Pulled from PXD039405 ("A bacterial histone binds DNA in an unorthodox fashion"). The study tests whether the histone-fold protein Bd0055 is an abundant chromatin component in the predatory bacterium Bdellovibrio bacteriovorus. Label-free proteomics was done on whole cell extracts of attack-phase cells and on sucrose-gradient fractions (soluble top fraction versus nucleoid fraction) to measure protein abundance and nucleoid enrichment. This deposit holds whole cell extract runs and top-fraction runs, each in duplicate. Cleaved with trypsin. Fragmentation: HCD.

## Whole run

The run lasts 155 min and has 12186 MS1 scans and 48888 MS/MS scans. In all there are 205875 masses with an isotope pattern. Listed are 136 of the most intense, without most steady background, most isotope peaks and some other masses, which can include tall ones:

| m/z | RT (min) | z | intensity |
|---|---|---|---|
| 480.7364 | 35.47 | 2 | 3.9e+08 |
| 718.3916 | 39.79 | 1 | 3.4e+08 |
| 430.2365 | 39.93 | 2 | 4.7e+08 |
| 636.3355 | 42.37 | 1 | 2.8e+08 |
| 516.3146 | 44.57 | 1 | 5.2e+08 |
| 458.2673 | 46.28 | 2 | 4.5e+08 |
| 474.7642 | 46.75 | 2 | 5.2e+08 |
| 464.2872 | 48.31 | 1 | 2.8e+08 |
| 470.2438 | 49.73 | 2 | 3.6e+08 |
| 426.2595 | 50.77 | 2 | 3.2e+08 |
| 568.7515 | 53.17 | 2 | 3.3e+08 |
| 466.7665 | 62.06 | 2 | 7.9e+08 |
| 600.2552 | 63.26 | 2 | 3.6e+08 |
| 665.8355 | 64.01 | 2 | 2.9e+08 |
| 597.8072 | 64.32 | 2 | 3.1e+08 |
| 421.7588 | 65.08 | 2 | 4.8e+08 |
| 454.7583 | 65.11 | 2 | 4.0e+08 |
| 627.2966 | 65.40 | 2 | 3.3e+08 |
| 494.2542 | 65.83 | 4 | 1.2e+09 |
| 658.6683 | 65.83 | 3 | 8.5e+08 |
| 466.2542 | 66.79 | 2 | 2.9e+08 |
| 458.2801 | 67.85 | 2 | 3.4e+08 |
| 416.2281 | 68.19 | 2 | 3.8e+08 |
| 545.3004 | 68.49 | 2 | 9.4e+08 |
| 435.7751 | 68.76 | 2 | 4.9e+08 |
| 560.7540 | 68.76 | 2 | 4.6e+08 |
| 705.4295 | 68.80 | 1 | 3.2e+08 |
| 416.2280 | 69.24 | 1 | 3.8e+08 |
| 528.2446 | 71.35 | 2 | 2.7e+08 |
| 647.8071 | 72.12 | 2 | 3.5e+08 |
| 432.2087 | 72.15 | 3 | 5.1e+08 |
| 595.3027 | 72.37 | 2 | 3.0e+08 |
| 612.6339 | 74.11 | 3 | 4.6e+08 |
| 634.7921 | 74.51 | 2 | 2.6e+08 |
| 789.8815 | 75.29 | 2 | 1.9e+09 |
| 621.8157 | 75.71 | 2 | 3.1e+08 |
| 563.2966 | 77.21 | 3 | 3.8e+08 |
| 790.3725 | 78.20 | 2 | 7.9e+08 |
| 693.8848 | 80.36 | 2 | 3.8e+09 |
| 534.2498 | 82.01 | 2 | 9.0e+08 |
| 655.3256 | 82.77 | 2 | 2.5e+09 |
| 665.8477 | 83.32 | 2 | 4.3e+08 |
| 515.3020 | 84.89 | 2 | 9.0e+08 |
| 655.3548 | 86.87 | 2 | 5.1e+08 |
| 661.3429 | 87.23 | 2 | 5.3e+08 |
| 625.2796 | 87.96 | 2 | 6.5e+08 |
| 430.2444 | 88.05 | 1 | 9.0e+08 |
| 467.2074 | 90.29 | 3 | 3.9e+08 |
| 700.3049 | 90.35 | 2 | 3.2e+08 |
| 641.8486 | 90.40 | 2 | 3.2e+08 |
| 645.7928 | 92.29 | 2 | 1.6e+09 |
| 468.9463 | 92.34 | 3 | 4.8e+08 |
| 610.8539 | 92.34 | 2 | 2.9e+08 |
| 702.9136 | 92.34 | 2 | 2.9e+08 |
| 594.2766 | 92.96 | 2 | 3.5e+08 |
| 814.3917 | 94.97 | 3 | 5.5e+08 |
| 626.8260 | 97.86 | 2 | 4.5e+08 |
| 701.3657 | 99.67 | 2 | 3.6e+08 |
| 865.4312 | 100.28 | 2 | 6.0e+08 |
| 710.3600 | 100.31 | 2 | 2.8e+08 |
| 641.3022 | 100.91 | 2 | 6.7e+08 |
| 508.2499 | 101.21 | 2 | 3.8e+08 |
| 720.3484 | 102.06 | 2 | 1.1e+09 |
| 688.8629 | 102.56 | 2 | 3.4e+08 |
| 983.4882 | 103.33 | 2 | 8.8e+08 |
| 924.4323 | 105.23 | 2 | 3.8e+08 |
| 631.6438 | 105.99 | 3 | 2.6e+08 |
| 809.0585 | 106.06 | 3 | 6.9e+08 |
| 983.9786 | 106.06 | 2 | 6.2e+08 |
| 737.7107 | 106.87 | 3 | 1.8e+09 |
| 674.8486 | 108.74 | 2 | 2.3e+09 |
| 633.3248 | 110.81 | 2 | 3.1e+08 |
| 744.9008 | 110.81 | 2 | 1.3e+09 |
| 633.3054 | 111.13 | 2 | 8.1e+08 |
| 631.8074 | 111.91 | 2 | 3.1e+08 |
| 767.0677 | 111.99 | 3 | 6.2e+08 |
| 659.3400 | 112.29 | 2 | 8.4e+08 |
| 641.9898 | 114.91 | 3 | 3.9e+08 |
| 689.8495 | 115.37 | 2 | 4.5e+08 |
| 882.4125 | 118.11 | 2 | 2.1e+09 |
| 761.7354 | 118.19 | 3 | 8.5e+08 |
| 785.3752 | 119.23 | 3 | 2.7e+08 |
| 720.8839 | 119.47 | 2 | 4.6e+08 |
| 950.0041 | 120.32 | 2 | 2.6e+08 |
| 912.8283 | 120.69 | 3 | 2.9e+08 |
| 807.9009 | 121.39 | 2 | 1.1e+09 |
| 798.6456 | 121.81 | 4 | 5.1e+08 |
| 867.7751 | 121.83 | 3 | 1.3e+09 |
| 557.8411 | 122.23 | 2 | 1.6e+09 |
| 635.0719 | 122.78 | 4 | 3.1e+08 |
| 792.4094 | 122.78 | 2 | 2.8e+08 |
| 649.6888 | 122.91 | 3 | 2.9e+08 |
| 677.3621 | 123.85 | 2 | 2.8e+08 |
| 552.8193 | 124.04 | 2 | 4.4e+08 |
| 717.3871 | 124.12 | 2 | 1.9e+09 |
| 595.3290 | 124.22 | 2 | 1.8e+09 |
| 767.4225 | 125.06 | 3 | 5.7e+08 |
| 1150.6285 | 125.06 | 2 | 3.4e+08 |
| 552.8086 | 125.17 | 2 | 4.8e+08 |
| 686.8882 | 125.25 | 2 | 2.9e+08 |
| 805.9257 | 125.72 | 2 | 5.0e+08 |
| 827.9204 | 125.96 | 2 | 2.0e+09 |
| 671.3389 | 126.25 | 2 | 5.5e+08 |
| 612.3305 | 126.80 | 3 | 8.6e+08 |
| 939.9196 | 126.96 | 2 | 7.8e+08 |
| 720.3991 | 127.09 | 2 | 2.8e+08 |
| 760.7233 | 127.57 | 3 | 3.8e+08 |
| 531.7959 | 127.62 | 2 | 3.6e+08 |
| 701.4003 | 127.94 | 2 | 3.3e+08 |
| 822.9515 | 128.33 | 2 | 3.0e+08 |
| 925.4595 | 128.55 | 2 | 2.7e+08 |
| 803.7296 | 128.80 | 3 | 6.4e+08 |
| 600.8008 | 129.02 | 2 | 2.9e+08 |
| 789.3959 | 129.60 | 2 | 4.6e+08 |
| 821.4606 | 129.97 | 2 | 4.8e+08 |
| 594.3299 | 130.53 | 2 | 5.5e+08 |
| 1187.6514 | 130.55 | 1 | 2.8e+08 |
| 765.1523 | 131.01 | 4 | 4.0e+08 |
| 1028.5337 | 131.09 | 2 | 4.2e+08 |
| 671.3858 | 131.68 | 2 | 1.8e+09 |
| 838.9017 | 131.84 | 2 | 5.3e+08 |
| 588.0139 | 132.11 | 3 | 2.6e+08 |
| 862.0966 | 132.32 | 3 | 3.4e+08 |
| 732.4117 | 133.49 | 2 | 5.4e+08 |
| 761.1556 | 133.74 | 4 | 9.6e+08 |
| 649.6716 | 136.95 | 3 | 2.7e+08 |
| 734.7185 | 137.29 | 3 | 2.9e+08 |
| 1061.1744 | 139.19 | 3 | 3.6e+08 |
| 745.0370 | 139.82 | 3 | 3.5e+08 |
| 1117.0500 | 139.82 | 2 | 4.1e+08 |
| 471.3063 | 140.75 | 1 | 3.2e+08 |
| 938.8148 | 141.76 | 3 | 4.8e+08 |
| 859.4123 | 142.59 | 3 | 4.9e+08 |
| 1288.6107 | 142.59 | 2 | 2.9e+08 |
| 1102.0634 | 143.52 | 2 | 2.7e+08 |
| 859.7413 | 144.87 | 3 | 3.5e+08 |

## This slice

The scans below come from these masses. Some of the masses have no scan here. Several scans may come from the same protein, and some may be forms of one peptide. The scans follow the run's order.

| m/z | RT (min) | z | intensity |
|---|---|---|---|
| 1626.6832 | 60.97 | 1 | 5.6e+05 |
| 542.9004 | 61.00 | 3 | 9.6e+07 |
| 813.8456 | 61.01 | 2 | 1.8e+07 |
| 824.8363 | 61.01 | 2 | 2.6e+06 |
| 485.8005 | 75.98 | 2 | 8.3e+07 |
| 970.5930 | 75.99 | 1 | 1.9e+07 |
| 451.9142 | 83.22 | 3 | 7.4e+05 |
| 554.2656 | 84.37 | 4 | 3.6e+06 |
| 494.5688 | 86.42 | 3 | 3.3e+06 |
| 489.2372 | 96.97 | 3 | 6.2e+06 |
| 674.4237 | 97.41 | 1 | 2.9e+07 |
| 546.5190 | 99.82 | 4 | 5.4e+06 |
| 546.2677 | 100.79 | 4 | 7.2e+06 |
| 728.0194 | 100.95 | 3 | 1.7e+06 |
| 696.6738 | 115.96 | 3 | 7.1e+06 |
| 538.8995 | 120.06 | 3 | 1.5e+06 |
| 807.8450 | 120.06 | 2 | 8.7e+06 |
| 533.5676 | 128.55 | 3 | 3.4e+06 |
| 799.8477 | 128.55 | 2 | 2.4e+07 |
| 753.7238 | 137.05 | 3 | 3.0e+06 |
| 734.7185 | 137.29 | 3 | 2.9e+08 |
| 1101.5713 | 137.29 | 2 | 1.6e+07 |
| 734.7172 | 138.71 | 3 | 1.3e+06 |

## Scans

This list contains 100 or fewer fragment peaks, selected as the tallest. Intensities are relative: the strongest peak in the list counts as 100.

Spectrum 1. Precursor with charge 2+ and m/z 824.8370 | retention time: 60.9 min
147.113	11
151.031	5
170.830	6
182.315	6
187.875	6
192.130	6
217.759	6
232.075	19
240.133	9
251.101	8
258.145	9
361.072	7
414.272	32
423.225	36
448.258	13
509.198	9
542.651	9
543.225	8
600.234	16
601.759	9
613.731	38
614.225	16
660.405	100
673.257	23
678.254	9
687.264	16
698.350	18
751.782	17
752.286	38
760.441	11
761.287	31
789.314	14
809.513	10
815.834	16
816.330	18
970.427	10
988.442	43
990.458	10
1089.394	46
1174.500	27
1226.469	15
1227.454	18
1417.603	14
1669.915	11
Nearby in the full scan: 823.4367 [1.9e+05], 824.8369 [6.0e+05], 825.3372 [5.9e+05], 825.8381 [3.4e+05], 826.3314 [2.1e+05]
Proposed sequence: AC[Carbamidomethyl]NESQFTEHFEK plus a sodium ion in place of a proton (+21.982 Da), site not determined (90%)
Explained peaks:
| m/z | ion |
|---|---|
| 147.113 | y1 |
| 232.075 | b2 |
| 258.145 | y2-H2O |
| 423.225 | y3 |
| 613.731 | b10(2+) |
| 678.254 | b11-H2O(2+) |
| 687.264 | b11(2+) |
| 751.782 | b12(2+) |
| 789.314 | y12(2+) |
| 815.834 | parent-H2O(2+) |
| 816.330 | parent-NH3(2+) |
| 1089.394 | b9 |
| 1174.500 | y9 |
| 1226.469 | b10 |
| 1417.603 | y11 |

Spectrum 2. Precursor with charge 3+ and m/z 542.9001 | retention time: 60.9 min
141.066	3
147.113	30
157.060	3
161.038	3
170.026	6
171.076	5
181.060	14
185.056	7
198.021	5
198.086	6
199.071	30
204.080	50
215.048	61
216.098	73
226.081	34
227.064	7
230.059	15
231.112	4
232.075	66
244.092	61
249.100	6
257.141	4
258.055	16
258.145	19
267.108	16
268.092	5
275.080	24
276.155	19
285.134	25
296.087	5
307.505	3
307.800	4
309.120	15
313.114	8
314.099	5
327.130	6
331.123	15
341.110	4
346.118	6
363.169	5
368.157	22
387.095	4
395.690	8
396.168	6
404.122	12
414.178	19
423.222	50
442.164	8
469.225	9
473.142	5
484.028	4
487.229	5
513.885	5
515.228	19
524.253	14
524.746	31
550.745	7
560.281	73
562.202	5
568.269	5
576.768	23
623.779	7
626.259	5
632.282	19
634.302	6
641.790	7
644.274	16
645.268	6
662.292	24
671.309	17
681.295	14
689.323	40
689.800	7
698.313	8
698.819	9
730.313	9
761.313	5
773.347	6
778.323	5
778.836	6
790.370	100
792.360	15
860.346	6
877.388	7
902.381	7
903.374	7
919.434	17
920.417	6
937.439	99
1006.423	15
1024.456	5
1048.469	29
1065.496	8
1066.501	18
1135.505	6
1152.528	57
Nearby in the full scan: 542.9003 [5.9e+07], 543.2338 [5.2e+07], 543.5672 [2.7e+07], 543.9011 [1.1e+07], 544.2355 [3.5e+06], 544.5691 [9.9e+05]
Against scan 1, this peptide measures about 21.98 Da lighter. Recurring here: that scan's b2, y1 and y3. Shifted by that mass, divided by the ion's charge: that scan's y9 to 1152.528, y12(2+) to 778.323.
Proposed sequence: AC[Carbamidomethyl]NESQFTEHFEK (99%)
Explained peaks:
| m/z | ion |
|---|---|
| 147.113 | y1 |
| 198.086 | internal SQ-H2O |
| 204.080 | a2 |
| 216.098 | internal SQ |
| 226.081 | internal NE-H2O |
| 232.075 | b2 |
| 244.092 | internal NE |
| 249.100 | internal EH-H2O |
| 257.141 | internal HF-CO |
| 258.145 | y2-H2O |
| 267.108 | internal EH |
| 275.080 | internal C[Carbamidomethyl]N |
| 276.155 | y2 |
| 285.134 | internal HF |
| 313.114 | internal NES-H2O |
| 331.123 | internal NES |
| 346.118 | b3 |
| 368.157 | internal TEH |
| 395.690 | y6(2+) |
| 396.168 | internal EHF-H2O |
| 404.122 | internal C[Carbamidomethyl]NE |
| 414.178 | internal EHF |
| 423.222 | y3 |
| 469.225 | y7(2+) |
| 515.228 | internal FTEH |
| 524.253 | y8-H2O(2+) |
| 524.746 | y8-NH3(2+) |
| 560.281 | y4 |
| 576.768 | y9(2+) |
| 632.282 | y10-H2O(2+) |
| 671.309 | y5-H2O |
| 689.323 | y5 |
| 689.800 | y11-NH3(2+) |
| 698.313 | y11(2+) |
| 698.819 | y11(2+) 13C |
| 773.347 | y6-NH3 |
| 778.323 | y12(2+) |
| 790.370 | y6 |
| 919.434 | y7-H2O |
| 920.417 | y7-NH3 |
| 937.439 | y7 |
| 1048.469 | y8-NH3 |
| 1065.496 | y8 |
| 1135.505 | y9-NH3 |
| 1152.528 | y9 |

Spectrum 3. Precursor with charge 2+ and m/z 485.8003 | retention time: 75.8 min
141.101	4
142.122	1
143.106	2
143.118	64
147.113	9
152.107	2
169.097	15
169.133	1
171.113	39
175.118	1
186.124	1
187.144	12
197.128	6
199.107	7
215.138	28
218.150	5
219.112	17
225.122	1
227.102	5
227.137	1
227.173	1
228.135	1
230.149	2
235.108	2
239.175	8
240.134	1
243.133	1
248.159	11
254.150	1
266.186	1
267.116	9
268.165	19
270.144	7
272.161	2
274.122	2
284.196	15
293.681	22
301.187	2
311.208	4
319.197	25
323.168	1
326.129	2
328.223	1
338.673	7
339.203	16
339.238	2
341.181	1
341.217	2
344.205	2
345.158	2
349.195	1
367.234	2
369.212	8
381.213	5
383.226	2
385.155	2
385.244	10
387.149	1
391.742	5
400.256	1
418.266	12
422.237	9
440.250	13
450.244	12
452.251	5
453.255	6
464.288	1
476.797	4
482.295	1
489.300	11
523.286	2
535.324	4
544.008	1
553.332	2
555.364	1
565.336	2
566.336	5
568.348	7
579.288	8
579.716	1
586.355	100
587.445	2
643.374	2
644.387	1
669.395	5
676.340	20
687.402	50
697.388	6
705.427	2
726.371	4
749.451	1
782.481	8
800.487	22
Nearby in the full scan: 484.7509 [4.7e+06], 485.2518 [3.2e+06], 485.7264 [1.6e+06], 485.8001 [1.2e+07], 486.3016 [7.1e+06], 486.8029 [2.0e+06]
Proposed sequence: GLLTPAVATK (99%)
Explained peaks:
| m/z | ion |
|---|---|
| 141.101 | internal PA-CO |
| 143.118 | a2 |
| 147.113 | y1 |
| 169.097 | internal PA |
| 171.113 | b2 |
| 187.144 | internal LT-CO |
| 197.128 | internal LT-H2O |
| 199.107 | internal TP |
| 215.138 | internal LT |
| 227.173 | internal LL |
| 230.149 | y2-H2O |
| 248.159 | y2 |
| 254.150 | internal VAT-H2O |
| 266.186 | b3-H2O |
| 268.165 | internal PAV |
| 270.144 | internal TPA |
| 272.161 | internal VAT |
| 284.196 | b3 |
| 293.681 | y6(2+) |
| 301.187 | y3-H2O |
| 319.197 | y3 |
| 328.223 | internal LLT |
| 339.203 | internal PAVA |
| 344.205 | y7(2+) |
| 367.234 | b4-H2O |
| 369.212 | internal TPAV |
| 383.226 | internal LTPA |
| 385.244 | b4 |
| 391.742 | y8-H2O(2+) |
| 400.256 | y4-H2O |
| 418.266 | y4 |
| 440.250 | internal PAVAT |
| 464.288 | b5-H2O |
| 476.797 | parent-H2O(2+) |
| 482.295 | b5 |
| 489.300 | y5 |
| 535.324 | b6-H2O |
| 553.332 | b6 |
| 568.348 | y6-H2O |
| 586.355 | y6 |
| 669.395 | y7-H2O |
| 687.402 | y7 |
| 705.427 | b8-H2O |
| 782.481 | y8-H2O |
| 800.487 | y8 |

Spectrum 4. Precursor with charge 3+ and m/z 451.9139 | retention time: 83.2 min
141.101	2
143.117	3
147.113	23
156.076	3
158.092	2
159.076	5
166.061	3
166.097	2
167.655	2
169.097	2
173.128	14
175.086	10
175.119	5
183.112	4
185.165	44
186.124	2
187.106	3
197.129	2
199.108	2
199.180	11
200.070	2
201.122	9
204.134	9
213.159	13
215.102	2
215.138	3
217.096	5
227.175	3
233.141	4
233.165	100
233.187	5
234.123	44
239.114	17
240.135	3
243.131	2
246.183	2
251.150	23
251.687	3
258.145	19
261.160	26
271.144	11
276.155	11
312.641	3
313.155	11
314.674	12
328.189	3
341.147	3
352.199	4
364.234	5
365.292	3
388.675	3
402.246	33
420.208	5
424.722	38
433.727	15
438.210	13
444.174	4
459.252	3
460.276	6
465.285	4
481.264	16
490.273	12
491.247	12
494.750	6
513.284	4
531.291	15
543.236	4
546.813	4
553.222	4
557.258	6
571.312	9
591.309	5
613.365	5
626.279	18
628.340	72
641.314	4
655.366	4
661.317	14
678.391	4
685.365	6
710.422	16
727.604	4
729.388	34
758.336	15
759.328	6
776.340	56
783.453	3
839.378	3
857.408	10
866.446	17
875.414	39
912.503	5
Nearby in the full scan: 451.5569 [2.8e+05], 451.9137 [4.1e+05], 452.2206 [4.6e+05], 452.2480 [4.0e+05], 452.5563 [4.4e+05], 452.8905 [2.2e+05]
Proposed sequence: NFLLHTPEGGLR (99%)
Explained peaks:
| m/z | ion |
|---|---|
| 158.092 | y1-NH3 |
| 175.119 | y1 |
| 234.123 | a2 |
| 314.674 | y6(2+) |
| 341.147 | internal PEGG |
| 352.199 | internal LHT |
| 364.234 | internal LLH |
| 402.246 | y4 |
| 424.722 | y8-H2O(2+) |
| 433.727 | y8(2+) |
| 465.285 | internal LLHT |
| 481.264 | y9-H2O(2+) |
| 490.273 | y9(2+) |
| 513.284 | y5-H2O |
| 531.291 | y5 |
| 546.813 | y10(2+) |
| 628.340 | y6 |
| 729.388 | y7 |
| 866.446 | y8 |

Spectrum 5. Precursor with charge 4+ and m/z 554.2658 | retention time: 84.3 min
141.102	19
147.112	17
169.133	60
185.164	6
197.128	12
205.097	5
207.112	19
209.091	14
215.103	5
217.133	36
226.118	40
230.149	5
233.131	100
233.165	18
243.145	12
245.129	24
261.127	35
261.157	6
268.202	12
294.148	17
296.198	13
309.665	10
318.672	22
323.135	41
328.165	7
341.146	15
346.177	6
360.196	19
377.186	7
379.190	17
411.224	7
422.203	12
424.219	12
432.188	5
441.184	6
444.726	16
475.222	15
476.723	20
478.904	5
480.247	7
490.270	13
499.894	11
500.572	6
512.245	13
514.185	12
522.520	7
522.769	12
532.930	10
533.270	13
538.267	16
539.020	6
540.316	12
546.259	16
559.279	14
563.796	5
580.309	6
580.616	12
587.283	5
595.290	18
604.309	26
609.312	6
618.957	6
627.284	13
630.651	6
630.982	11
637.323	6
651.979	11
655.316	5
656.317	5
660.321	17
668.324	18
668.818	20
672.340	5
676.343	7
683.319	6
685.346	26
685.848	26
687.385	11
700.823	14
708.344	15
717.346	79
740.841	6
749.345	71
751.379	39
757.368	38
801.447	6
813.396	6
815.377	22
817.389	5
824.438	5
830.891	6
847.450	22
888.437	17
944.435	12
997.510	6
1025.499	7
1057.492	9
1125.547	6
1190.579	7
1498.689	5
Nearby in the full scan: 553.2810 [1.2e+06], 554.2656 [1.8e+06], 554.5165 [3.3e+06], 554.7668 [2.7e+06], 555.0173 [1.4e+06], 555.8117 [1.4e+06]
Proposed sequence: M[Oxidation]LVDNKPFTEAHFNLM[Dioxidation]MK (50%) / M[Oxidation]LVDNKPFTEAHFNLMM[Dioxidation]K (40%)
Explained peaks for the leading candidate:
| m/z | ion |
|---|---|
| 147.112 | y1 |
| 197.128 | b2-CH4SO |
| 233.131 | a2 |
| 261.127 | b2 |
| 296.198 | b3-CH4SO |
| 328.165 | internal PFT-H2O |
| 346.177 | internal PFT |
| 360.196 | b3 |
| 411.224 | b4-CH4SO |
| 441.184 | y3 |
| 475.222 | b4 |
| 476.723 | y7(2+) |
| 499.894 | y12(3+) |
| 512.245 | y8(2+) |
| 522.769 | b9-H2O(2+) |
| 538.267 | parent-CH4SO(4+) |
| 546.259 | internal PFTEA |
| 580.616 | y14(3+) |
| 587.283 | b10-H2O(2+) |
| 618.957 | y15(3+) |
| 627.284 | y10(2+) |
| 651.979 | y16(3+) |
| 668.324 | y5 |
| 683.319 | internal PFTEAH |
| 700.823 | y11(2+) |
| 717.346 | b6 |
| 740.841 | y12-NH3(2+) |
| 749.345 | y12(2+) |
| 813.396 | y13(2+) |
| 815.377 | y6 |
| 830.891 | b14(2+) |
| 1025.499 | y17-NH3(2+) |

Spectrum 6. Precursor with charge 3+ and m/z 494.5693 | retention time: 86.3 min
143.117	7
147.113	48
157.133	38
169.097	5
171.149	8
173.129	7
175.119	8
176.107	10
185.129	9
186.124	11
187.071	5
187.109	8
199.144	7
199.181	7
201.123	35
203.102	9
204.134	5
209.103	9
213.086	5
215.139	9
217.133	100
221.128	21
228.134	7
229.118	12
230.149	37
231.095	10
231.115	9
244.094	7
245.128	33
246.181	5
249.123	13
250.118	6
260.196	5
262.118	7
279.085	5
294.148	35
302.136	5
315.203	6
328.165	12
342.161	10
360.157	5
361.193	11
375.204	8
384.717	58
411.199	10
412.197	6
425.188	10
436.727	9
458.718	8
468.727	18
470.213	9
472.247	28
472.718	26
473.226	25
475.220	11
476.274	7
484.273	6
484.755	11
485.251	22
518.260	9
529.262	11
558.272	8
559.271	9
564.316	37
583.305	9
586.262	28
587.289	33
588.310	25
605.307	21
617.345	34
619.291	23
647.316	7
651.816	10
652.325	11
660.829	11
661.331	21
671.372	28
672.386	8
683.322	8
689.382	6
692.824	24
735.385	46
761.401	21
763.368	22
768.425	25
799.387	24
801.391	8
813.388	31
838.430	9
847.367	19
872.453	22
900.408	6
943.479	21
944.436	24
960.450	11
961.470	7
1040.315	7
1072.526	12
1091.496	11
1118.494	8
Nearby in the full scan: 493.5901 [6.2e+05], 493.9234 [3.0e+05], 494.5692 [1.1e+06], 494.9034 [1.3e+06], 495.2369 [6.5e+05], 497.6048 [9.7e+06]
Proposed sequence: PFTEAHFNLMM[Oxidation]K (85%) / PFTEAHFNLM[Oxidation]MK (10%)
Explained peaks for the leading candidate:
| m/z | ion |
|---|---|
| 147.113 | y1 |
| 217.133 | a2 |
| 230.149 | y2-CH4SO |
| 245.128 | b2 |
| 294.148 | y2 |
| 302.136 | internal TEA |
| 328.165 | b3-H2O |
| 342.161 | b6(2+) |
| 361.193 | y3-CH4SO |
| 375.204 | internal FNL |
| 425.188 | y3 |
| 436.727 | y7-CH4SO(2+) |
| 468.727 | y7(2+) |
| 470.213 | internal AHFN |
| 472.718 | b8(2+) |
| 475.220 | b4 |
| 529.262 | b9(2+) |
| 586.262 | b10-NH3(2+) |
| 587.289 | y10-CH4SO(2+) |
| 619.291 | y10(2+) |
| 652.325 | y5 |
| 660.829 | y11-CH4SO(2+) |
| 683.322 | b6 |
| 692.824 | y11(2+) |
| 735.385 | y6-CH4SO |
| 799.387 | y6 |
| 872.453 | y7-CH4SO |
| 943.479 | y8-CH4SO |
| 944.436 | b8 |
| 1072.526 | y9-CH4SO |
| 1118.494 | y9-H2O |

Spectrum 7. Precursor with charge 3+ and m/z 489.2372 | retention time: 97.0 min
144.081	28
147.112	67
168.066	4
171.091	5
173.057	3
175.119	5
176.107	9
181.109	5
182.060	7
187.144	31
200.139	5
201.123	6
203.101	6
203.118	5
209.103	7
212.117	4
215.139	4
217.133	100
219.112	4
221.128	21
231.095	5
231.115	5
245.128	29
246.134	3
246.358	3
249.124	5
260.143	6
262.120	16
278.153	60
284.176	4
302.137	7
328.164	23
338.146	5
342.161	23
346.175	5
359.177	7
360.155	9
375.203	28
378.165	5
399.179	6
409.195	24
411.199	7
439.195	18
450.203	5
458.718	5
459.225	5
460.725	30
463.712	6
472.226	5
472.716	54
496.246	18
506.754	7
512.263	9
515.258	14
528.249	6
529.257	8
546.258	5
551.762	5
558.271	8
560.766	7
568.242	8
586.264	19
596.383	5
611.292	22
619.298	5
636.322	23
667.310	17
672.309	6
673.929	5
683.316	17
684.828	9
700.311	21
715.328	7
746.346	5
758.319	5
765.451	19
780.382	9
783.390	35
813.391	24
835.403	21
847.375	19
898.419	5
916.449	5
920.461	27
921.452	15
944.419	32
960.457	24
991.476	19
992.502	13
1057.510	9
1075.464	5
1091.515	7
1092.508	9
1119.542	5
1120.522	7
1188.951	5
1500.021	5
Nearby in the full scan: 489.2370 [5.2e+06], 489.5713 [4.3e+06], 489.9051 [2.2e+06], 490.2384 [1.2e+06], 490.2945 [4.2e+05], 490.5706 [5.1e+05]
Relative to scan 6, this peptide measures about 16.00 Da lighter. Recurring here: that scan's b2, b6, b6(2+), b8, b8(2+), b9(2+) and y1. Shifted by that mass, divided by the ion's charge: scan 6's y2 to 278.153, y3 to 409.195, y5 to 636.322, y6 to 783.390, y7(2+) to 460.725.
Proposed sequence: PFTEAHFNLMMK (99%)
Explained peaks:
| m/z | ion |
|---|---|
| 147.112 | y1 |
| 181.109 | internal AH-CO |
| 203.101 | internal TE-CO |
| 209.103 | internal AH |
| 217.133 | a2 |
| 221.128 | internal FT-CO |
| 231.095 | internal TE |
| 231.115 | internal FT-H2O |
| 245.128 | b2 |
| 249.124 | internal FT |
| 260.143 | y2-H2O |
| 262.120 | internal FN |
| 278.153 | y2 |
| 328.164 | b3-H2O |
| 338.146 | internal EAH |
| 342.161 | b6(2+) |
| 346.175 | b3 |
| 359.177 | internal NLM |
| 360.155 | internal FTE-H2O |
| 375.203 | internal FNL |
| 378.165 | internal FTE |
| 399.179 | internal HFN |
| 409.195 | y3 |
| 439.195 | internal TEAH |
| 460.725 | y7(2+) |
| 463.712 | b8-H2O(2+) |
| 472.716 | b8(2+) |
| 496.246 | y8(2+) |
| 512.263 | internal HFNL |
| 528.249 | b5-H2O |
| 529.257 | b9(2+) |
| 546.258 | b5 |
| 551.762 | y9-H2O(2+) |
| 560.766 | y9(2+) |
| 586.264 | b10-NH3(2+) |
| 611.292 | y10(2+) |
| 619.298 | y5-NH3 |
| 636.322 | y5 |
| 683.316 | b6 |
| 684.828 | y11(2+) |
| 783.390 | y6 |
| 944.419 | b8 |
| 991.476 | y8 |
| 1057.510 | b9 |
| 1120.522 | y9 |

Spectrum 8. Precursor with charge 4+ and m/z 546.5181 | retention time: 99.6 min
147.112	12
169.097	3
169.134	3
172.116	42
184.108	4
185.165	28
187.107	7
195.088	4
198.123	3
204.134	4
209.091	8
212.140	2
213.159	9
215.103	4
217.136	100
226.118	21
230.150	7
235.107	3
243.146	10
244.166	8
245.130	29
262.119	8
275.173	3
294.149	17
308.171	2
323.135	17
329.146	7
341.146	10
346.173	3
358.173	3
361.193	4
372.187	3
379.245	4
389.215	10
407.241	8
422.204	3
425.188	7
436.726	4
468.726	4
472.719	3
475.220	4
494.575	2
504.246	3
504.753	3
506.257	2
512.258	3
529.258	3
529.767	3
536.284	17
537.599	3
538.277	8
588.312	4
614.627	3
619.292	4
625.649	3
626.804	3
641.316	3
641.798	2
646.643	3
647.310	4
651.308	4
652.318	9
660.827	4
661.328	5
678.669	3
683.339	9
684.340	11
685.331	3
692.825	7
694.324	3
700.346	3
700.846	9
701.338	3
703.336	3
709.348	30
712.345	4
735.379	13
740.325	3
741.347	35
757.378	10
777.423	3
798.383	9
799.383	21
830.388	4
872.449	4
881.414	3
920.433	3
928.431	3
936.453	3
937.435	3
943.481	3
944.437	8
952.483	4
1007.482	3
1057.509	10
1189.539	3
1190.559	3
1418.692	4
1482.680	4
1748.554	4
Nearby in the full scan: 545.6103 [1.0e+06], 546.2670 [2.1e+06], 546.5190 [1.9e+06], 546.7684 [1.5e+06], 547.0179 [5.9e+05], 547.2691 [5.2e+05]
Proposed sequence: MLVDNKPFTEAHFNLMM[Oxidation]K as its M+1 isotope (95%)
Explained peaks:
| m/z | ion |
|---|---|
| 147.112 | y1 |
| 217.136 | a2 |
| 230.150 | y2-CH4SO |
| 245.130 | b2 |
| 294.149 | y2 |
| 329.146 | internal VDN |
| 358.173 | internal DNK |
| 361.193 | y3-CH4SO |
| 425.188 | y3 |
| 436.726 | y7-CH4SO(2+) |
| 468.726 | y7(2+) |
| 475.220 | internal PFTE |
| 494.575 | y12(3+) |
| 504.246 | y8(2+) |
| 538.277 | y4 |
| 619.292 | y10(2+) |
| 646.643 | y16(3+) |
| 652.318 | y5 |
| 660.827 | y11-CH4SO(2+) |
| 661.328 | y11-CH4SO(2+) 13C |
| 683.339 | b12-H2O(2+) |
| 684.340 | y17(3+) |
| 692.825 | y11(2+) |
| 709.348 | y12-CH4SO(2+) |
| 741.347 | y12(2+) |
| 799.383 | y6 |
| 872.449 | y7-CH4SO |
| 936.453 | y7 |
| 943.481 | y8-CH4SO |
| 1007.482 | y8 |

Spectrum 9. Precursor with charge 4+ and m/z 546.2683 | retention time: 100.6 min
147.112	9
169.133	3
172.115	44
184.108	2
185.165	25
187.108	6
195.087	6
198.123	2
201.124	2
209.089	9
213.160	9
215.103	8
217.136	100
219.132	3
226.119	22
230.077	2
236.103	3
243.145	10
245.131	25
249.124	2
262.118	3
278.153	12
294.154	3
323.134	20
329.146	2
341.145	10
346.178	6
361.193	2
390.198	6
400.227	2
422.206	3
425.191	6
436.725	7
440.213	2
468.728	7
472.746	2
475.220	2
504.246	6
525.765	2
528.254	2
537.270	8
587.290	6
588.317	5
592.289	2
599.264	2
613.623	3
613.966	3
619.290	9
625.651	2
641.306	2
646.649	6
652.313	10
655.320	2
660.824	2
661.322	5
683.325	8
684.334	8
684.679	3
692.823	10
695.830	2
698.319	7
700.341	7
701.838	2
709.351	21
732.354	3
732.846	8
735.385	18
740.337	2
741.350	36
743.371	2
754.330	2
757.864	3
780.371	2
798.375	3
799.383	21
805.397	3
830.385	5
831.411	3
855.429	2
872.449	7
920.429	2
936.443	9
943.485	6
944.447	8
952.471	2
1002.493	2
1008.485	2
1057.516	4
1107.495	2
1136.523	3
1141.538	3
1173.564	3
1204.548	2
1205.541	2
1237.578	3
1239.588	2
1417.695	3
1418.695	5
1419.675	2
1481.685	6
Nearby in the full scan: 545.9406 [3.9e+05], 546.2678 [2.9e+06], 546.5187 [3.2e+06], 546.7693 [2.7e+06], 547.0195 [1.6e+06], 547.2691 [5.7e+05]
Relative to scan 6, the neutral mass is about 700.36 Da heavier. Recurring here: that scan's y1, y3, y5, y6, y7(2+), y10(2+) and y11(2+).
Proposed sequence: MLVDNKPFTEAHFNLM[Oxidation]MK (90%) / MLVDNKPFTEAHFNLMM[Oxidation]K (10%)
Explained peaks for the leading candidate:
| m/z | ion |
|---|---|
| 147.112 | y1 |
| 185.165 | internal LV-CO |
| 187.108 | internal VD-CO |
| 213.160 | internal LV |
| 215.103 | internal VD |
| 217.136 | a2 |
| 230.077 | internal DN |
| 243.145 | internal NK |
| 245.131 | b2 |
| 249.124 | internal FT |
| 262.118 | internal FN |
| 278.153 | y2 |
| 329.146 | internal VDN |
| 346.178 | internal PFT |
| 361.193 | y3-CH4SO |
| 425.191 | y3 |
| 436.725 | y7-CH4SO(2+) |
| 468.728 | y7(2+) |
| 475.220 | internal PFTE |
| 504.246 | y8(2+) |
| 537.270 | y13(3+) |
| 587.290 | y10-CH4SO(2+) |
| 588.317 | y5-CH4SO |
| 613.623 | y15(3+) |
| 619.290 | y10(2+) |
| 646.649 | y16(3+) |
| 652.313 | y5 |
| 660.824 | y11-CH4SO(2+) |
| 683.325 | b12-H2O(2+) |
| 684.334 | y17(3+) |
| 692.823 | y11(2+) |
| 709.351 | y12-CH4SO(2+) |
| 732.354 | y12-H2O(2+) |
| 732.846 | y12-NH3(2+) |
| 735.385 | y6-CH4SO |
| 741.350 | y12(2+) |
| 799.383 | y6 |
| 805.397 | y13(2+) |
| 872.449 | y7-CH4SO |
| 936.443 | y7 |
| 943.485 | y8-CH4SO |
| 944.447 | b16-NH3(2+) |
| 1136.523 | y9 |
| 1173.564 | y10-CH4SO |
| 1237.578 | y10 |
| 1417.695 | y12-CH4SO |
| 1418.695 | y12-CH4SO 13C |
| 1481.685 | y12 |

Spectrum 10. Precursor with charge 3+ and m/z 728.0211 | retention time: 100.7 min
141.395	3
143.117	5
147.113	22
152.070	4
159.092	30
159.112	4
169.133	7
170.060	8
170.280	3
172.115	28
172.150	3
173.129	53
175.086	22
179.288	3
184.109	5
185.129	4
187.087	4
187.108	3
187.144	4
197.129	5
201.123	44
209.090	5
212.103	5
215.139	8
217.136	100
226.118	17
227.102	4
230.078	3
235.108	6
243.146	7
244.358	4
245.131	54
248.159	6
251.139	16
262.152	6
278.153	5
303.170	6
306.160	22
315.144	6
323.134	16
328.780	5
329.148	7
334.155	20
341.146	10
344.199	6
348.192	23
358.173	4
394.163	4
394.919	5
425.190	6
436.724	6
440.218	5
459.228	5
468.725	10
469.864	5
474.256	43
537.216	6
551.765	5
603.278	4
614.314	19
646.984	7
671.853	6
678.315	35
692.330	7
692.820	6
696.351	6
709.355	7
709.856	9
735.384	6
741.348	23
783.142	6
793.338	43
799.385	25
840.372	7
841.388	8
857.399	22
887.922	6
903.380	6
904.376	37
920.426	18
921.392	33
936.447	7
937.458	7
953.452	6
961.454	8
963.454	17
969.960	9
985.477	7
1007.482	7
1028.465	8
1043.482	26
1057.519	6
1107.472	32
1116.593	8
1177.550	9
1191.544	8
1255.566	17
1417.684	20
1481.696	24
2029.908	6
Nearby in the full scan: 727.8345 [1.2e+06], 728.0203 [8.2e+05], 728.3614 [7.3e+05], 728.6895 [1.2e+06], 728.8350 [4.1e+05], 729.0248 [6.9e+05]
Same neutral mass as scan 9, in a different charge state and at about the same time. The peaks in common include scan 9's y2, y3, y6, y7, y7(2+), y11(2+), y12 and y12(2+).
Proposed sequence: MLVDNKPFTEAHFNLM[Oxidation]MK (95%)
Explained peaks:
| m/z | ion |
|---|---|
| 147.113 | y1 |
| 217.136 | a2 |
| 245.131 | b2 |
| 278.153 | y2 |
| 329.148 | internal VDN |
| 344.199 | b3 |
| 358.173 | internal DNK |
| 425.190 | y3 |
| 436.724 | y7-CH4SO(2+) |
| 459.228 | b4 |
| 468.725 | y7(2+) |
| 692.330 | b12(2+) |
| 692.820 | y11(2+) |
| 709.355 | y12-CH4SO(2+) |
| 709.856 | y12-CH4SO(2+) 13C |
| 735.384 | y6-CH4SO |
| 741.348 | y12(2+) |
| 799.385 | y6 |
| 936.447 | y7 |
| 937.458 | y7 13C |
| 1007.482 | y8 |
| 1417.684 | y12-CH4SO |
| 1481.696 | y12 |

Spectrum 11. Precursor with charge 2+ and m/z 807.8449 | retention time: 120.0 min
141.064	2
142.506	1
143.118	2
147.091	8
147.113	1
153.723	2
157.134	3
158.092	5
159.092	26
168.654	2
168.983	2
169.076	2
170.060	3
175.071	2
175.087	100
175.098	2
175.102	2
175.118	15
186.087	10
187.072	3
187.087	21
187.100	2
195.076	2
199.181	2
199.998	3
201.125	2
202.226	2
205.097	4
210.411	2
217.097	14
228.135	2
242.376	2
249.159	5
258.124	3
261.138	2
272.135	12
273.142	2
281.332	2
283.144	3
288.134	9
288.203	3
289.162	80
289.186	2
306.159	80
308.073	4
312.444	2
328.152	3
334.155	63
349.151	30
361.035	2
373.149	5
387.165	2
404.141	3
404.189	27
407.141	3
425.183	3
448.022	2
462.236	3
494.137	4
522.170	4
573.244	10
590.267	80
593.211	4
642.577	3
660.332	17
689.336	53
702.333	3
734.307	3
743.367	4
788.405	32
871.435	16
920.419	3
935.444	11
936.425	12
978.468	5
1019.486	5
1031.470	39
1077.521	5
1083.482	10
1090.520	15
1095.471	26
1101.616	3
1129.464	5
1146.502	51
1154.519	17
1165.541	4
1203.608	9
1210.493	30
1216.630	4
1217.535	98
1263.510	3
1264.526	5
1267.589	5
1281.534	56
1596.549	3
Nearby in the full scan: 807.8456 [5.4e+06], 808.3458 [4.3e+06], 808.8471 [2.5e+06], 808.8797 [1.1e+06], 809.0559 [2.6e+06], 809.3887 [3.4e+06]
Proposed sequence: FWADC[Carbamidomethyl]M[Oxidation]VVWDNR (99%)
Explained peaks:
| m/z | ion |
|---|---|
| 158.092 | y1-NH3 |
| 159.092 | W immonium |
| 175.118 | y1 |
| 187.072 | internal AD |
| 258.124 | internal WA |
| 272.135 | y2-NH3 |
| 289.162 | y2 |
| 306.159 | a2 |
| 308.073 | internal C[Carbamidomethyl]M[Oxidation] |
| 334.155 | b2 |
| 373.149 | internal WAD |
| 387.165 | y3-NH3 |
| 404.189 | y3 |
| 407.141 | internal C[Carbamidomethyl]M[Oxidation]V |
| 494.137 | internal ADC[Carbamidomethyl]M[Oxidation] |
| 522.170 | internal DC[Carbamidomethyl]M[Oxidation]V |
| 573.244 | y4-NH3 |
| 590.267 | y4 |
| 689.336 | y5 |
| 734.307 | y11(2+) |
| 788.405 | y6 |
| 935.444 | y7 |
| 1031.470 | y8-CH4SO |
| 1095.471 | y8 |
| 1146.502 | y9-CH4SO |
| 1210.493 | y9 |
| 1217.535 | y10-CH4SO |
| 1281.534 | y10 |

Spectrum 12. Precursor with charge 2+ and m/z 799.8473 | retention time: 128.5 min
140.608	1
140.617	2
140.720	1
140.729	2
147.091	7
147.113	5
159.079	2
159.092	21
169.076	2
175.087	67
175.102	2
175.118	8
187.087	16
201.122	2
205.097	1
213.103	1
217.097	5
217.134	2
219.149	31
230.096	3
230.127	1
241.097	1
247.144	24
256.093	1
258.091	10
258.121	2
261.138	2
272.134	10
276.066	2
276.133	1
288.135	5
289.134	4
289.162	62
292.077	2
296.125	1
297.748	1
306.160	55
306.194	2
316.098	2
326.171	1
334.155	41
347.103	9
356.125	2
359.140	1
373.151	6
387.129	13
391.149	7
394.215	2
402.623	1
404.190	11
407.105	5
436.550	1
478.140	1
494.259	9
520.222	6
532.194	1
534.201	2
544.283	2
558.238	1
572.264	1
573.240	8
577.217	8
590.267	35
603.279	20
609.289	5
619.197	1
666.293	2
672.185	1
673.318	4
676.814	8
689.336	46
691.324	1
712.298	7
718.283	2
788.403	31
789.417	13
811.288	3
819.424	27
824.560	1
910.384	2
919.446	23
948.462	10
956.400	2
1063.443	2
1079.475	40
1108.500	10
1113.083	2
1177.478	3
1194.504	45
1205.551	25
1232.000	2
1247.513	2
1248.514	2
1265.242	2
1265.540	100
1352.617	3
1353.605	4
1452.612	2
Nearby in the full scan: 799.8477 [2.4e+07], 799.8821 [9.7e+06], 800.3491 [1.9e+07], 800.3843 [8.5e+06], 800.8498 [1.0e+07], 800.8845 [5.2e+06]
Compared with scan 11, this peptide measures about 16.00 Da lighter. The peaks in common include that scan's b2, y1, y2, y3, y4, y5 and y6. Shifted by that mass: scan 11's y7 to 919.446, y8 to 1079.475, y9 to 1194.504, y10 to 1265.540.
Proposed sequence: FWADC[Carbamidomethyl]MVVWDNR (99%)
Explained peaks:
| m/z | ion |
|---|---|
| 159.092 | W immonium |
| 175.118 | y1 |
| 230.127 | internal WA-CO |
| 258.121 | internal WA |
| 272.134 | y2-NH3 |
| 276.066 | internal DC[Carbamidomethyl] |
| 289.162 | y2 |
| 292.077 | internal C[Carbamidomethyl]M |
| 306.160 | a2 |
| 334.155 | b2 |
| 347.103 | internal ADC[Carbamidomethyl] |
| 373.151 | internal WAD |
| 391.149 | internal C[Carbamidomethyl]MV |
| 404.190 | y3 |
| 407.105 | internal DC[Carbamidomethyl]M |
| 478.140 | internal ADC[Carbamidomethyl]M |
| 520.222 | b4 |
| 573.240 | y4-NH3 |
| 590.267 | y4 |
| 689.336 | y5 |
| 788.403 | y6 |
| 811.288 | b6 |
| 919.446 | y7 |
| 1079.475 | y8 |
| 1194.504 | y9 |
| 1248.514 | y10-NH3 |
| 1265.540 | y10 |
Probably co-isolated: FVFPC[Carbamidomethyl]EPLDFAEK [z=2] - y1 147.113, b2 247.144, b3 394.215, y4 494.259, y5 609.289, y7 819.424, y8 948.462, y9 1108.500, y10 1205.551, y11 1352.617

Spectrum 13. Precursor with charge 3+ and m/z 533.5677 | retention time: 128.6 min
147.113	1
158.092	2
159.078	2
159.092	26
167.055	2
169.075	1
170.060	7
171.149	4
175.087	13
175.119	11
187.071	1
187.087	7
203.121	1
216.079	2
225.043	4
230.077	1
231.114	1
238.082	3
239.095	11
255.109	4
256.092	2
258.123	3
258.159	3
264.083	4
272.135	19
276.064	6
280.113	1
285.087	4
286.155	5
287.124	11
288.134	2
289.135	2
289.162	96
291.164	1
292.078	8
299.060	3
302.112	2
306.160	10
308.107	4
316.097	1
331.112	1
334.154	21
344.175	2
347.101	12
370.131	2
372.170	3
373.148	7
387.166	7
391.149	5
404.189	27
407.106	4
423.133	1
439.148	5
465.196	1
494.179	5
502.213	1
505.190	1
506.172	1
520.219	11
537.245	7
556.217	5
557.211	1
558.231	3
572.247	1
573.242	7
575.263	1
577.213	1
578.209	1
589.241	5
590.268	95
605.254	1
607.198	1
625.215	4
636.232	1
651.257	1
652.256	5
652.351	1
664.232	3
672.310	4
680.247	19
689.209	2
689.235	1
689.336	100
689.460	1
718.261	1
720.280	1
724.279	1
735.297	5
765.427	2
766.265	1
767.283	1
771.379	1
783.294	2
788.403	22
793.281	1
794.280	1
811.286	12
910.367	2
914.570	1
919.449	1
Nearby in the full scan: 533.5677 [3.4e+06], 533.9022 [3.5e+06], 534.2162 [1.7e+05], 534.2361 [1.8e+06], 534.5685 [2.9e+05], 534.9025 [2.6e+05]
Same neutral mass as scan 12, at another charge and at about the same time. Shared peaks include that scan's b6, y1, y2, y3, y4, y5, y6 and y7.
Proposed sequence: FWADC[Carbamidomethyl]MVVWDNR (99%)
Explained peaks:
| m/z | ion |
|---|---|
| 158.092 | y1-NH3 |
| 159.078 | internal AD-CO |
| 159.092 | W immonium |
| 175.119 | y1 |
| 187.071 | internal AD |
| 203.121 | internal MV-CO |
| 230.077 | internal DN |
| 231.114 | internal MV |
| 258.123 | internal WA |
| 258.159 | internal VW-CO |
| 264.083 | internal C[Carbamidomethyl]M-CO |
| 272.135 | y2-NH3 |
| 276.064 | internal DC[Carbamidomethyl] |
| 286.155 | internal VW |
| 287.124 | y4-NH3(2+) |
| 289.162 | y2 |
| 292.078 | internal C[Carbamidomethyl]M |
| 302.112 | internal WD |
| 306.160 | a2 |
| 334.154 | b2 |
| 347.101 | internal ADC[Carbamidomethyl] |
| 373.148 | internal WAD |
| 387.166 | y3-NH3 |
| 391.149 | internal C[Carbamidomethyl]MV |
| 404.189 | y3 |
| 407.106 | internal DC[Carbamidomethyl]M |
| 502.213 | b4-H2O |
| 506.172 | internal DC[Carbamidomethyl]MV |
| 520.219 | b4 |
| 573.242 | y4-NH3 |
| 589.241 | y9-NH3(2+) |
| 590.268 | y4 |
| 652.256 | a5 |
| 672.310 | y5-NH3 |
| 680.247 | b5 |
| 689.336 | y5 |
| 771.379 | y6-NH3 |
| 783.294 | a6 |
| 788.403 | y6 |
| 793.281 | b6-H2O |
| 794.280 | b6-H2O 13C |
| 811.286 | b6 |
| 910.367 | b7 |
| 919.449 | y7 |

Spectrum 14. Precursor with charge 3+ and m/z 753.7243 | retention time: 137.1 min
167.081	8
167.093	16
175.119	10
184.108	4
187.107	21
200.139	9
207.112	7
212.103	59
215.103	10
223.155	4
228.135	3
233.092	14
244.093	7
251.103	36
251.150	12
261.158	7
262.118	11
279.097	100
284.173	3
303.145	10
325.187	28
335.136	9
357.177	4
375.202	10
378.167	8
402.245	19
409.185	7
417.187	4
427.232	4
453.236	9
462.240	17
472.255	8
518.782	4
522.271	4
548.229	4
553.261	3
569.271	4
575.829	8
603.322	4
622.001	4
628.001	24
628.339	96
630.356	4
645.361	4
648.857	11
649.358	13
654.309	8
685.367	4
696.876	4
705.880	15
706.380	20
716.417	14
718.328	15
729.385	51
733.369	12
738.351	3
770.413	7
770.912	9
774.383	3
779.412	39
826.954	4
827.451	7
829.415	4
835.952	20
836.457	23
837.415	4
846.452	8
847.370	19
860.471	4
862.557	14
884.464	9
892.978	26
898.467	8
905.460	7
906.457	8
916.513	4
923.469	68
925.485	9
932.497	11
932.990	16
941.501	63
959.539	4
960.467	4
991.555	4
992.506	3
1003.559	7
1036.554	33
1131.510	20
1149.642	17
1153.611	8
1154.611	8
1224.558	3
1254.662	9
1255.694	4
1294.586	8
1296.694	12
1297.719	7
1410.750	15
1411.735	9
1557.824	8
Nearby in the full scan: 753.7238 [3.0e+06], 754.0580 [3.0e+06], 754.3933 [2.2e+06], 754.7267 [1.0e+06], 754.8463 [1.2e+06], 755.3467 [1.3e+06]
Compared with scan 4, the neutral mass is about 905.43 Da heavier. Shared peaks include that scan's y1, y4, y6 and y7.
Proposed sequence: YDVPNLFNFLLH[Carbamidomethyl]TPEGGLR (90%)
Explained peaks:
| m/z | ion |
|---|---|
| 175.119 | y1 |
| 184.108 | internal PN-CO |
| 187.107 | internal DV-CO |
| 200.139 | internal NL-CO |
| 212.103 | internal PN |
| 215.103 | internal DV |
| 228.135 | internal NL |
| 244.093 | internal EGG |
| 251.103 | a2 |
| 261.158 | internal LF |
| 262.118 | internal FN |
| 279.097 | b2 |
| 325.187 | internal PNL |
| 357.177 | internal EGGL |
| 375.202 | internal NLF |
| 378.167 | b3 |
| 402.245 | y4 |
| 409.185 | internal FNF |
| 453.236 | y8-H2O(2+) |
| 462.240 | y8(2+) |
| 472.255 | internal PNLF |
| 518.782 | y9(2+) |
| 522.271 | internal LFNF |
| 628.001 | y16(3+) |
| 628.339 | y6 |
| 648.857 | y11(2+) |
| 649.358 | y11(2+) 13C |
| 696.876 | y12-H2O(2+) |
| 705.880 | y12(2+) |
| 706.380 | y12(2+) 13C |
| 729.385 | y7 |
| 733.369 | internal PNLFNF |
| 770.413 | y13-H2O(2+) |
| 770.912 | y13-H2O(2+) 13C |
| 779.412 | y13(2+) |
| 826.954 | y14-H2O(2+) |
| 827.451 | y14-NH3(2+) |
| 835.952 | y14(2+) |
| 836.457 | y14(2+) 13C |
| 884.464 | y15-NH3(2+) |
| 892.978 | y15(2+) |
| 905.460 | y8-H2O |
| 906.457 | y8-NH3 |
| 923.469 | y8 |
| 932.497 | y16-H2O(2+) |
| 932.990 | y16-NH3(2+) |
| 941.501 | y16(2+) |
| 1036.554 | y9 |
| 1149.642 | y10 |
| 1296.694 | y11 |
| 1410.750 | y12 |
| 1557.824 | y13 |

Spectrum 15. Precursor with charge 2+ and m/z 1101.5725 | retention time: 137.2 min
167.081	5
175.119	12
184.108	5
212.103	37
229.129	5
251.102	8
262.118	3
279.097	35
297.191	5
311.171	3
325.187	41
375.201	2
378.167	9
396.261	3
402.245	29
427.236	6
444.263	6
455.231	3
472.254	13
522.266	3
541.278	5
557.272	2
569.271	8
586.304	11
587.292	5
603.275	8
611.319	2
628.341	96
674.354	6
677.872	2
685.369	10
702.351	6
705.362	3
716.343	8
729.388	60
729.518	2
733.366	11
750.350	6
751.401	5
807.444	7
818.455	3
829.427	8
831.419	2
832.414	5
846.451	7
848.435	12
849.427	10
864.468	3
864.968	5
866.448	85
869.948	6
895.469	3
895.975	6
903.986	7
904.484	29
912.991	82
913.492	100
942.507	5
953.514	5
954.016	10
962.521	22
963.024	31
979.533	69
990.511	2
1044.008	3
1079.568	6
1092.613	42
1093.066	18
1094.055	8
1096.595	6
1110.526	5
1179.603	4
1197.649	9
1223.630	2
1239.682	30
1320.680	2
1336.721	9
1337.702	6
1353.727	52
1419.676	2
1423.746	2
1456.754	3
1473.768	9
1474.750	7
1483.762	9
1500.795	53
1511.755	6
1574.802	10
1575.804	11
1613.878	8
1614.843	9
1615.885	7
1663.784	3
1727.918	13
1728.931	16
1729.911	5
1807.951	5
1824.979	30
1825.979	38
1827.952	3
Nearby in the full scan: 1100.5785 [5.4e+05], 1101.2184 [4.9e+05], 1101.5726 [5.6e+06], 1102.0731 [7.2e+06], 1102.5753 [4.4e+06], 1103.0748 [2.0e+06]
Compared with scan 14, the neutral mass is about 57.02 Da lighter. Shared peaks include scan 14's b2, b3, y1, y4, y6 and y7. Shifted by that mass: scan 14's y8 to 866.448, y9 to 979.533, y10 to 1092.613, y11 to 1239.682, y12 to 1353.727.
Proposed sequence: YDVPNLFNFLLHTPEGGLR (99%)
Explained peaks:
| m/z | ion |
|---|---|
| 175.119 | y1 |
| 184.108 | internal PN-CO |
| 212.103 | internal PN |
| 251.102 | a2 |
| 262.118 | internal FN |
| 279.097 | b2 |
| 311.171 | internal VPN |
| 325.187 | internal PNL |
| 375.201 | internal NLF |
| 378.167 | b3 |
| 402.245 | y4 |
| 472.254 | internal PNLF |
| 611.319 | y6-NH3 |
| 628.341 | y6 |
| 674.354 | a6 |
| 702.351 | b6 |
| 729.388 | y7 |
| 733.366 | internal PNLFNF |
| 807.444 | y14(2+) |
| 848.435 | y8-H2O |
| 864.468 | y15(2+) |
| 864.968 | y15(2+) 13C |
| 866.448 | y8 |
| 903.986 | y16-H2O(2+) |
| 904.484 | y16-NH3(2+) |
| 912.991 | y16(2+) |
| 913.492 | y16(2+) 13C |
| 953.514 | y17-H2O(2+) |
| 954.016 | y17-NH3(2+) |
| 962.521 | y17(2+) |
| 963.024 | y17(2+) 13C |
| 979.533 | y9 |
| 1092.613 | y10 |
| 1093.066 | parent-NH3(2+) |
| 1110.526 | b9 |
| 1239.682 | y11 |
| 1353.727 | y12 |
| 1483.762 | y13-NH3 |
| 1500.795 | y13 |
| 1574.802 | b13 |
| 1575.804 | b13 13C |
| 1613.878 | y14 |
| 1727.918 | y15 |
| 1728.931 | y15 13C |
| 1807.951 | y16-NH3 |
| 1824.979 | y16 |
| 1825.979 | y16 13C |

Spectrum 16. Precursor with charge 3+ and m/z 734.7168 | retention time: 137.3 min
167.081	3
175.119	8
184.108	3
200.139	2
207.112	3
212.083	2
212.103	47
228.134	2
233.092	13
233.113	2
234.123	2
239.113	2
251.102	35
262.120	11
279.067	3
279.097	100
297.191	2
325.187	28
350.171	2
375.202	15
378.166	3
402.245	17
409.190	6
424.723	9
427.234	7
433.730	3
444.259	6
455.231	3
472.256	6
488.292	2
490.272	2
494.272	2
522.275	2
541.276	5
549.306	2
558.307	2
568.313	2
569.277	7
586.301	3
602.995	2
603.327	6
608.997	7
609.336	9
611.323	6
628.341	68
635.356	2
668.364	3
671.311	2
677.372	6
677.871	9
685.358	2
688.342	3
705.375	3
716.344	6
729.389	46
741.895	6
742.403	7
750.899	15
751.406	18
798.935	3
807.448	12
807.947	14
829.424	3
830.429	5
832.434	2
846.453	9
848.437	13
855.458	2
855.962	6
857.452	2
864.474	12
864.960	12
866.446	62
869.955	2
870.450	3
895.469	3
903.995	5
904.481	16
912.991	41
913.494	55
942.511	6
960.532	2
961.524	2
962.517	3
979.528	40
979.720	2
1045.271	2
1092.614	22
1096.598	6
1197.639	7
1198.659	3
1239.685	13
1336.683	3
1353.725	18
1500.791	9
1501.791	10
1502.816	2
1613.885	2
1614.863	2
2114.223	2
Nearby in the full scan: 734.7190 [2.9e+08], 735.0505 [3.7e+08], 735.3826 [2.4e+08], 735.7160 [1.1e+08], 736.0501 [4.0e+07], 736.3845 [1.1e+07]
The same neutral mass as scan 15, at another charge and at about the same time. Recurring here: scan 15's y11, y12, y13, y14, y14(2+), y15(2+), y16(2+) and y17(2+).
Proposed sequence: YDVPNLFNFLLHTPEGGLR (99%)
Explained peaks:
| m/z | ion |
|---|---|
| 175.119 | y1 |
| 184.108 | internal PN-CO |
| 200.139 | internal NL-CO |
| 212.103 | internal PN |
| 228.134 | internal NL |
| 234.123 | internal FN-CO |
| 239.113 | internal HT |
| 251.102 | a2 |
| 262.120 | internal FN |
| 279.097 | b2 |
| 325.187 | internal PNL |
| 350.171 | a3 |
| 375.202 | internal NLF |
| 378.166 | b3 |
| 402.245 | y4 |
| 409.190 | internal FNF |
| 424.723 | y8-H2O(2+) |
| 433.730 | y8(2+) |
| 472.256 | internal PNLF |
| 490.272 | y9(2+) |
| 522.275 | internal LFNF |
| 586.301 | internal PNLFN |
| 608.997 | y16(3+) |
| 609.336 | y16(3+) 13C |
| 611.323 | y6-NH3 |
| 628.341 | y6 |
| 668.364 | y12-H2O(2+) |
| 677.372 | y12(2+) |
| 677.871 | y12(2+) 13C |
| 729.389 | y7 |
| 741.895 | y13-H2O(2+) |
| 742.403 | y13-H2O(2+) 13C |
| 750.899 | y13(2+) |
| 751.406 | y13(2+) 13C |
| 798.935 | y14-NH3(2+) |
| 807.448 | y14(2+) |
| 807.947 | y14(2+) 13C |
| 848.437 | y8-H2O |
| 855.458 | y15-H2O(2+) |
| 855.962 | y15-NH3(2+) |
| 864.474 | y15(2+) |
| 866.446 | y8 |
| 903.995 | y16-H2O(2+) |
| 904.481 | y16-NH3(2+) |
| 912.991 | y16(2+) |
| 913.494 | y16(2+) 13C |
| 961.524 | y9-H2O |
| 962.517 | y17(2+) |
| 979.528 | y9 |
| 1092.614 | y10 |
| 1239.685 | y11 |
| 1336.683 | b11 |
| 1353.725 | y12 |
| 1500.791 | y13 |
| 1501.791 | y13 13C |
| 1613.885 | y14 |

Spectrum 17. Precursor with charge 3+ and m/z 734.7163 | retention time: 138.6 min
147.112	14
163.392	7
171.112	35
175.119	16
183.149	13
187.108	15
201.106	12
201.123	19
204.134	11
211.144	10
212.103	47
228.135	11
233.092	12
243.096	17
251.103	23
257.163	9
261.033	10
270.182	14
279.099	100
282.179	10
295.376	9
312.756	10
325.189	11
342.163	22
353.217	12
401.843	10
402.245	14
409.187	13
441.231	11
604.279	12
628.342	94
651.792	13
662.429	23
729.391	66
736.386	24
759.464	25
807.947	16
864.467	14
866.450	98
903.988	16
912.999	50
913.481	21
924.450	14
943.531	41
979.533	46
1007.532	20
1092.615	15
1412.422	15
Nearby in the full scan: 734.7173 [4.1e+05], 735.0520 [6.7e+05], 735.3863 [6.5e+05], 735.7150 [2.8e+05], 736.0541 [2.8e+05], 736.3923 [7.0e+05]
The same precursor as scan 16. Shared peaks include scan 16's y4, y6, y7, y8, y9, y10, y15(2+) and y16(2+).
Proposed sequence: YDVPNLFNFLLHTPEGGLR (99%)
Explained peaks:
| m/z | ion |
|---|---|
| 171.112 | internal GL |
| 175.119 | y1 |
| 212.103 | internal PN |
| 228.135 | internal NL |
| 251.103 | a2 |
| 279.099 | b2 |
| 325.189 | internal PNL |
| 402.245 | y4 |
| 409.187 | internal FNF |
| 628.342 | y6 |
| 729.391 | y7 |
| 864.467 | y15(2+) |
| 866.450 | y8 |
| 903.988 | y16-H2O(2+) |
| 912.999 | y16(2+) |
| 979.533 | y9 |
| 1092.615 | y10 |

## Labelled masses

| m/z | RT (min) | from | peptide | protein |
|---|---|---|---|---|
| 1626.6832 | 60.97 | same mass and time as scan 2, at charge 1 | AC[Carbamidomethyl]NESQFTEHFEK | Uncharacterized protein (Q6MQ41) |
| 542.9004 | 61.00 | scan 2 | AC[Carbamidomethyl]NESQFTEHFEK | Uncharacterized protein (Q6MQ41) |
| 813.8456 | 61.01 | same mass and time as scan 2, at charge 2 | AC[Carbamidomethyl]NESQFTEHFEK | Uncharacterized protein (Q6MQ41) |
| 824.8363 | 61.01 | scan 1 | AC[Carbamidomethyl]NESQFTEHFEK and a sodium ion in place of a proton (+21.982 Da), position not fixed by the fragments | Uncharacterized protein (Q6MQ41) |
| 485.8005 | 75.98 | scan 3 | GLLTPAVATK | Uncharacterized protein (Q6MQ41) |
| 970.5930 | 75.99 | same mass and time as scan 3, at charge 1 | GLLTPAVATK | Uncharacterized protein (Q6MQ41) |
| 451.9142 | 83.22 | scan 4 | NFLLHTPEGGLR | Uncharacterized protein (Q6MQ41) |
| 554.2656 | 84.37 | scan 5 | M[Oxidation]LVDNKPFTEAHFNLM[Dioxidation]MK (site uncertain) | Uncharacterized protein (Q6MQ41) |
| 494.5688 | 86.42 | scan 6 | PFTEAHFNLMM[Oxidation]K (site uncertain) | Uncharacterized protein (Q6MQ41) |
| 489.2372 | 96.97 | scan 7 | PFTEAHFNLMMK | Uncharacterized protein (Q6MQ41) |
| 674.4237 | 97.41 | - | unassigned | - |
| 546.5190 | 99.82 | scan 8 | MLVDNKPFTEAHFNLMM[Oxidation]K as its M+1 isotope | Uncharacterized protein (Q6MQ41) |
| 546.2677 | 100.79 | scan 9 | MLVDNKPFTEAHFNLM[Oxidation]MK (site uncertain) | Uncharacterized protein (Q6MQ41) |
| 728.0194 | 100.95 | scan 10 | MLVDNKPFTEAHFNLM[Oxidation]MK | Uncharacterized protein (Q6MQ41) |
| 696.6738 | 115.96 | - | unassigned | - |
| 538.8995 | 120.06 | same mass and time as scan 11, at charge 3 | FWADC[Carbamidomethyl]M[Oxidation]VVWDNR | Uncharacterized protein (Q6MQ41) |
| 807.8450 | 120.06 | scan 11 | FWADC[Carbamidomethyl]M[Oxidation]VVWDNR | Uncharacterized protein (Q6MQ41) |
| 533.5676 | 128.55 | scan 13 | FWADC[Carbamidomethyl]MVVWDNR | Uncharacterized protein (Q6MQ41) |
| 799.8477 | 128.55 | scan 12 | FWADC[Carbamidomethyl]MVVWDNR | Uncharacterized protein (Q6MQ41) |
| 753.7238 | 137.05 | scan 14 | YDVPNLFNFLLH[Carbamidomethyl]TPEGGLR | Uncharacterized protein (Q6MQ41) |
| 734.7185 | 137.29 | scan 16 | YDVPNLFNFLLHTPEGGLR | Uncharacterized protein (Q6MQ41) |
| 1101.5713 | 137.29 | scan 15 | YDVPNLFNFLLHTPEGGLR | Uncharacterized protein (Q6MQ41) |
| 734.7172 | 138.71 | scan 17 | YDVPNLFNFLLHTPEGGLR | Uncharacterized protein (Q6MQ41) |

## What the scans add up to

- Scans 1, 2, 3, 4, 5, 6, 7, 8, 9, 10, 11, 12, 13, 14, 15, 16 and 17: 7 peptides of Uncharacterized protein (Bd0644, Q6MQ41). These scans cover residues 50-68, 70-87, 91-103 and 122-143 of its 145 residues.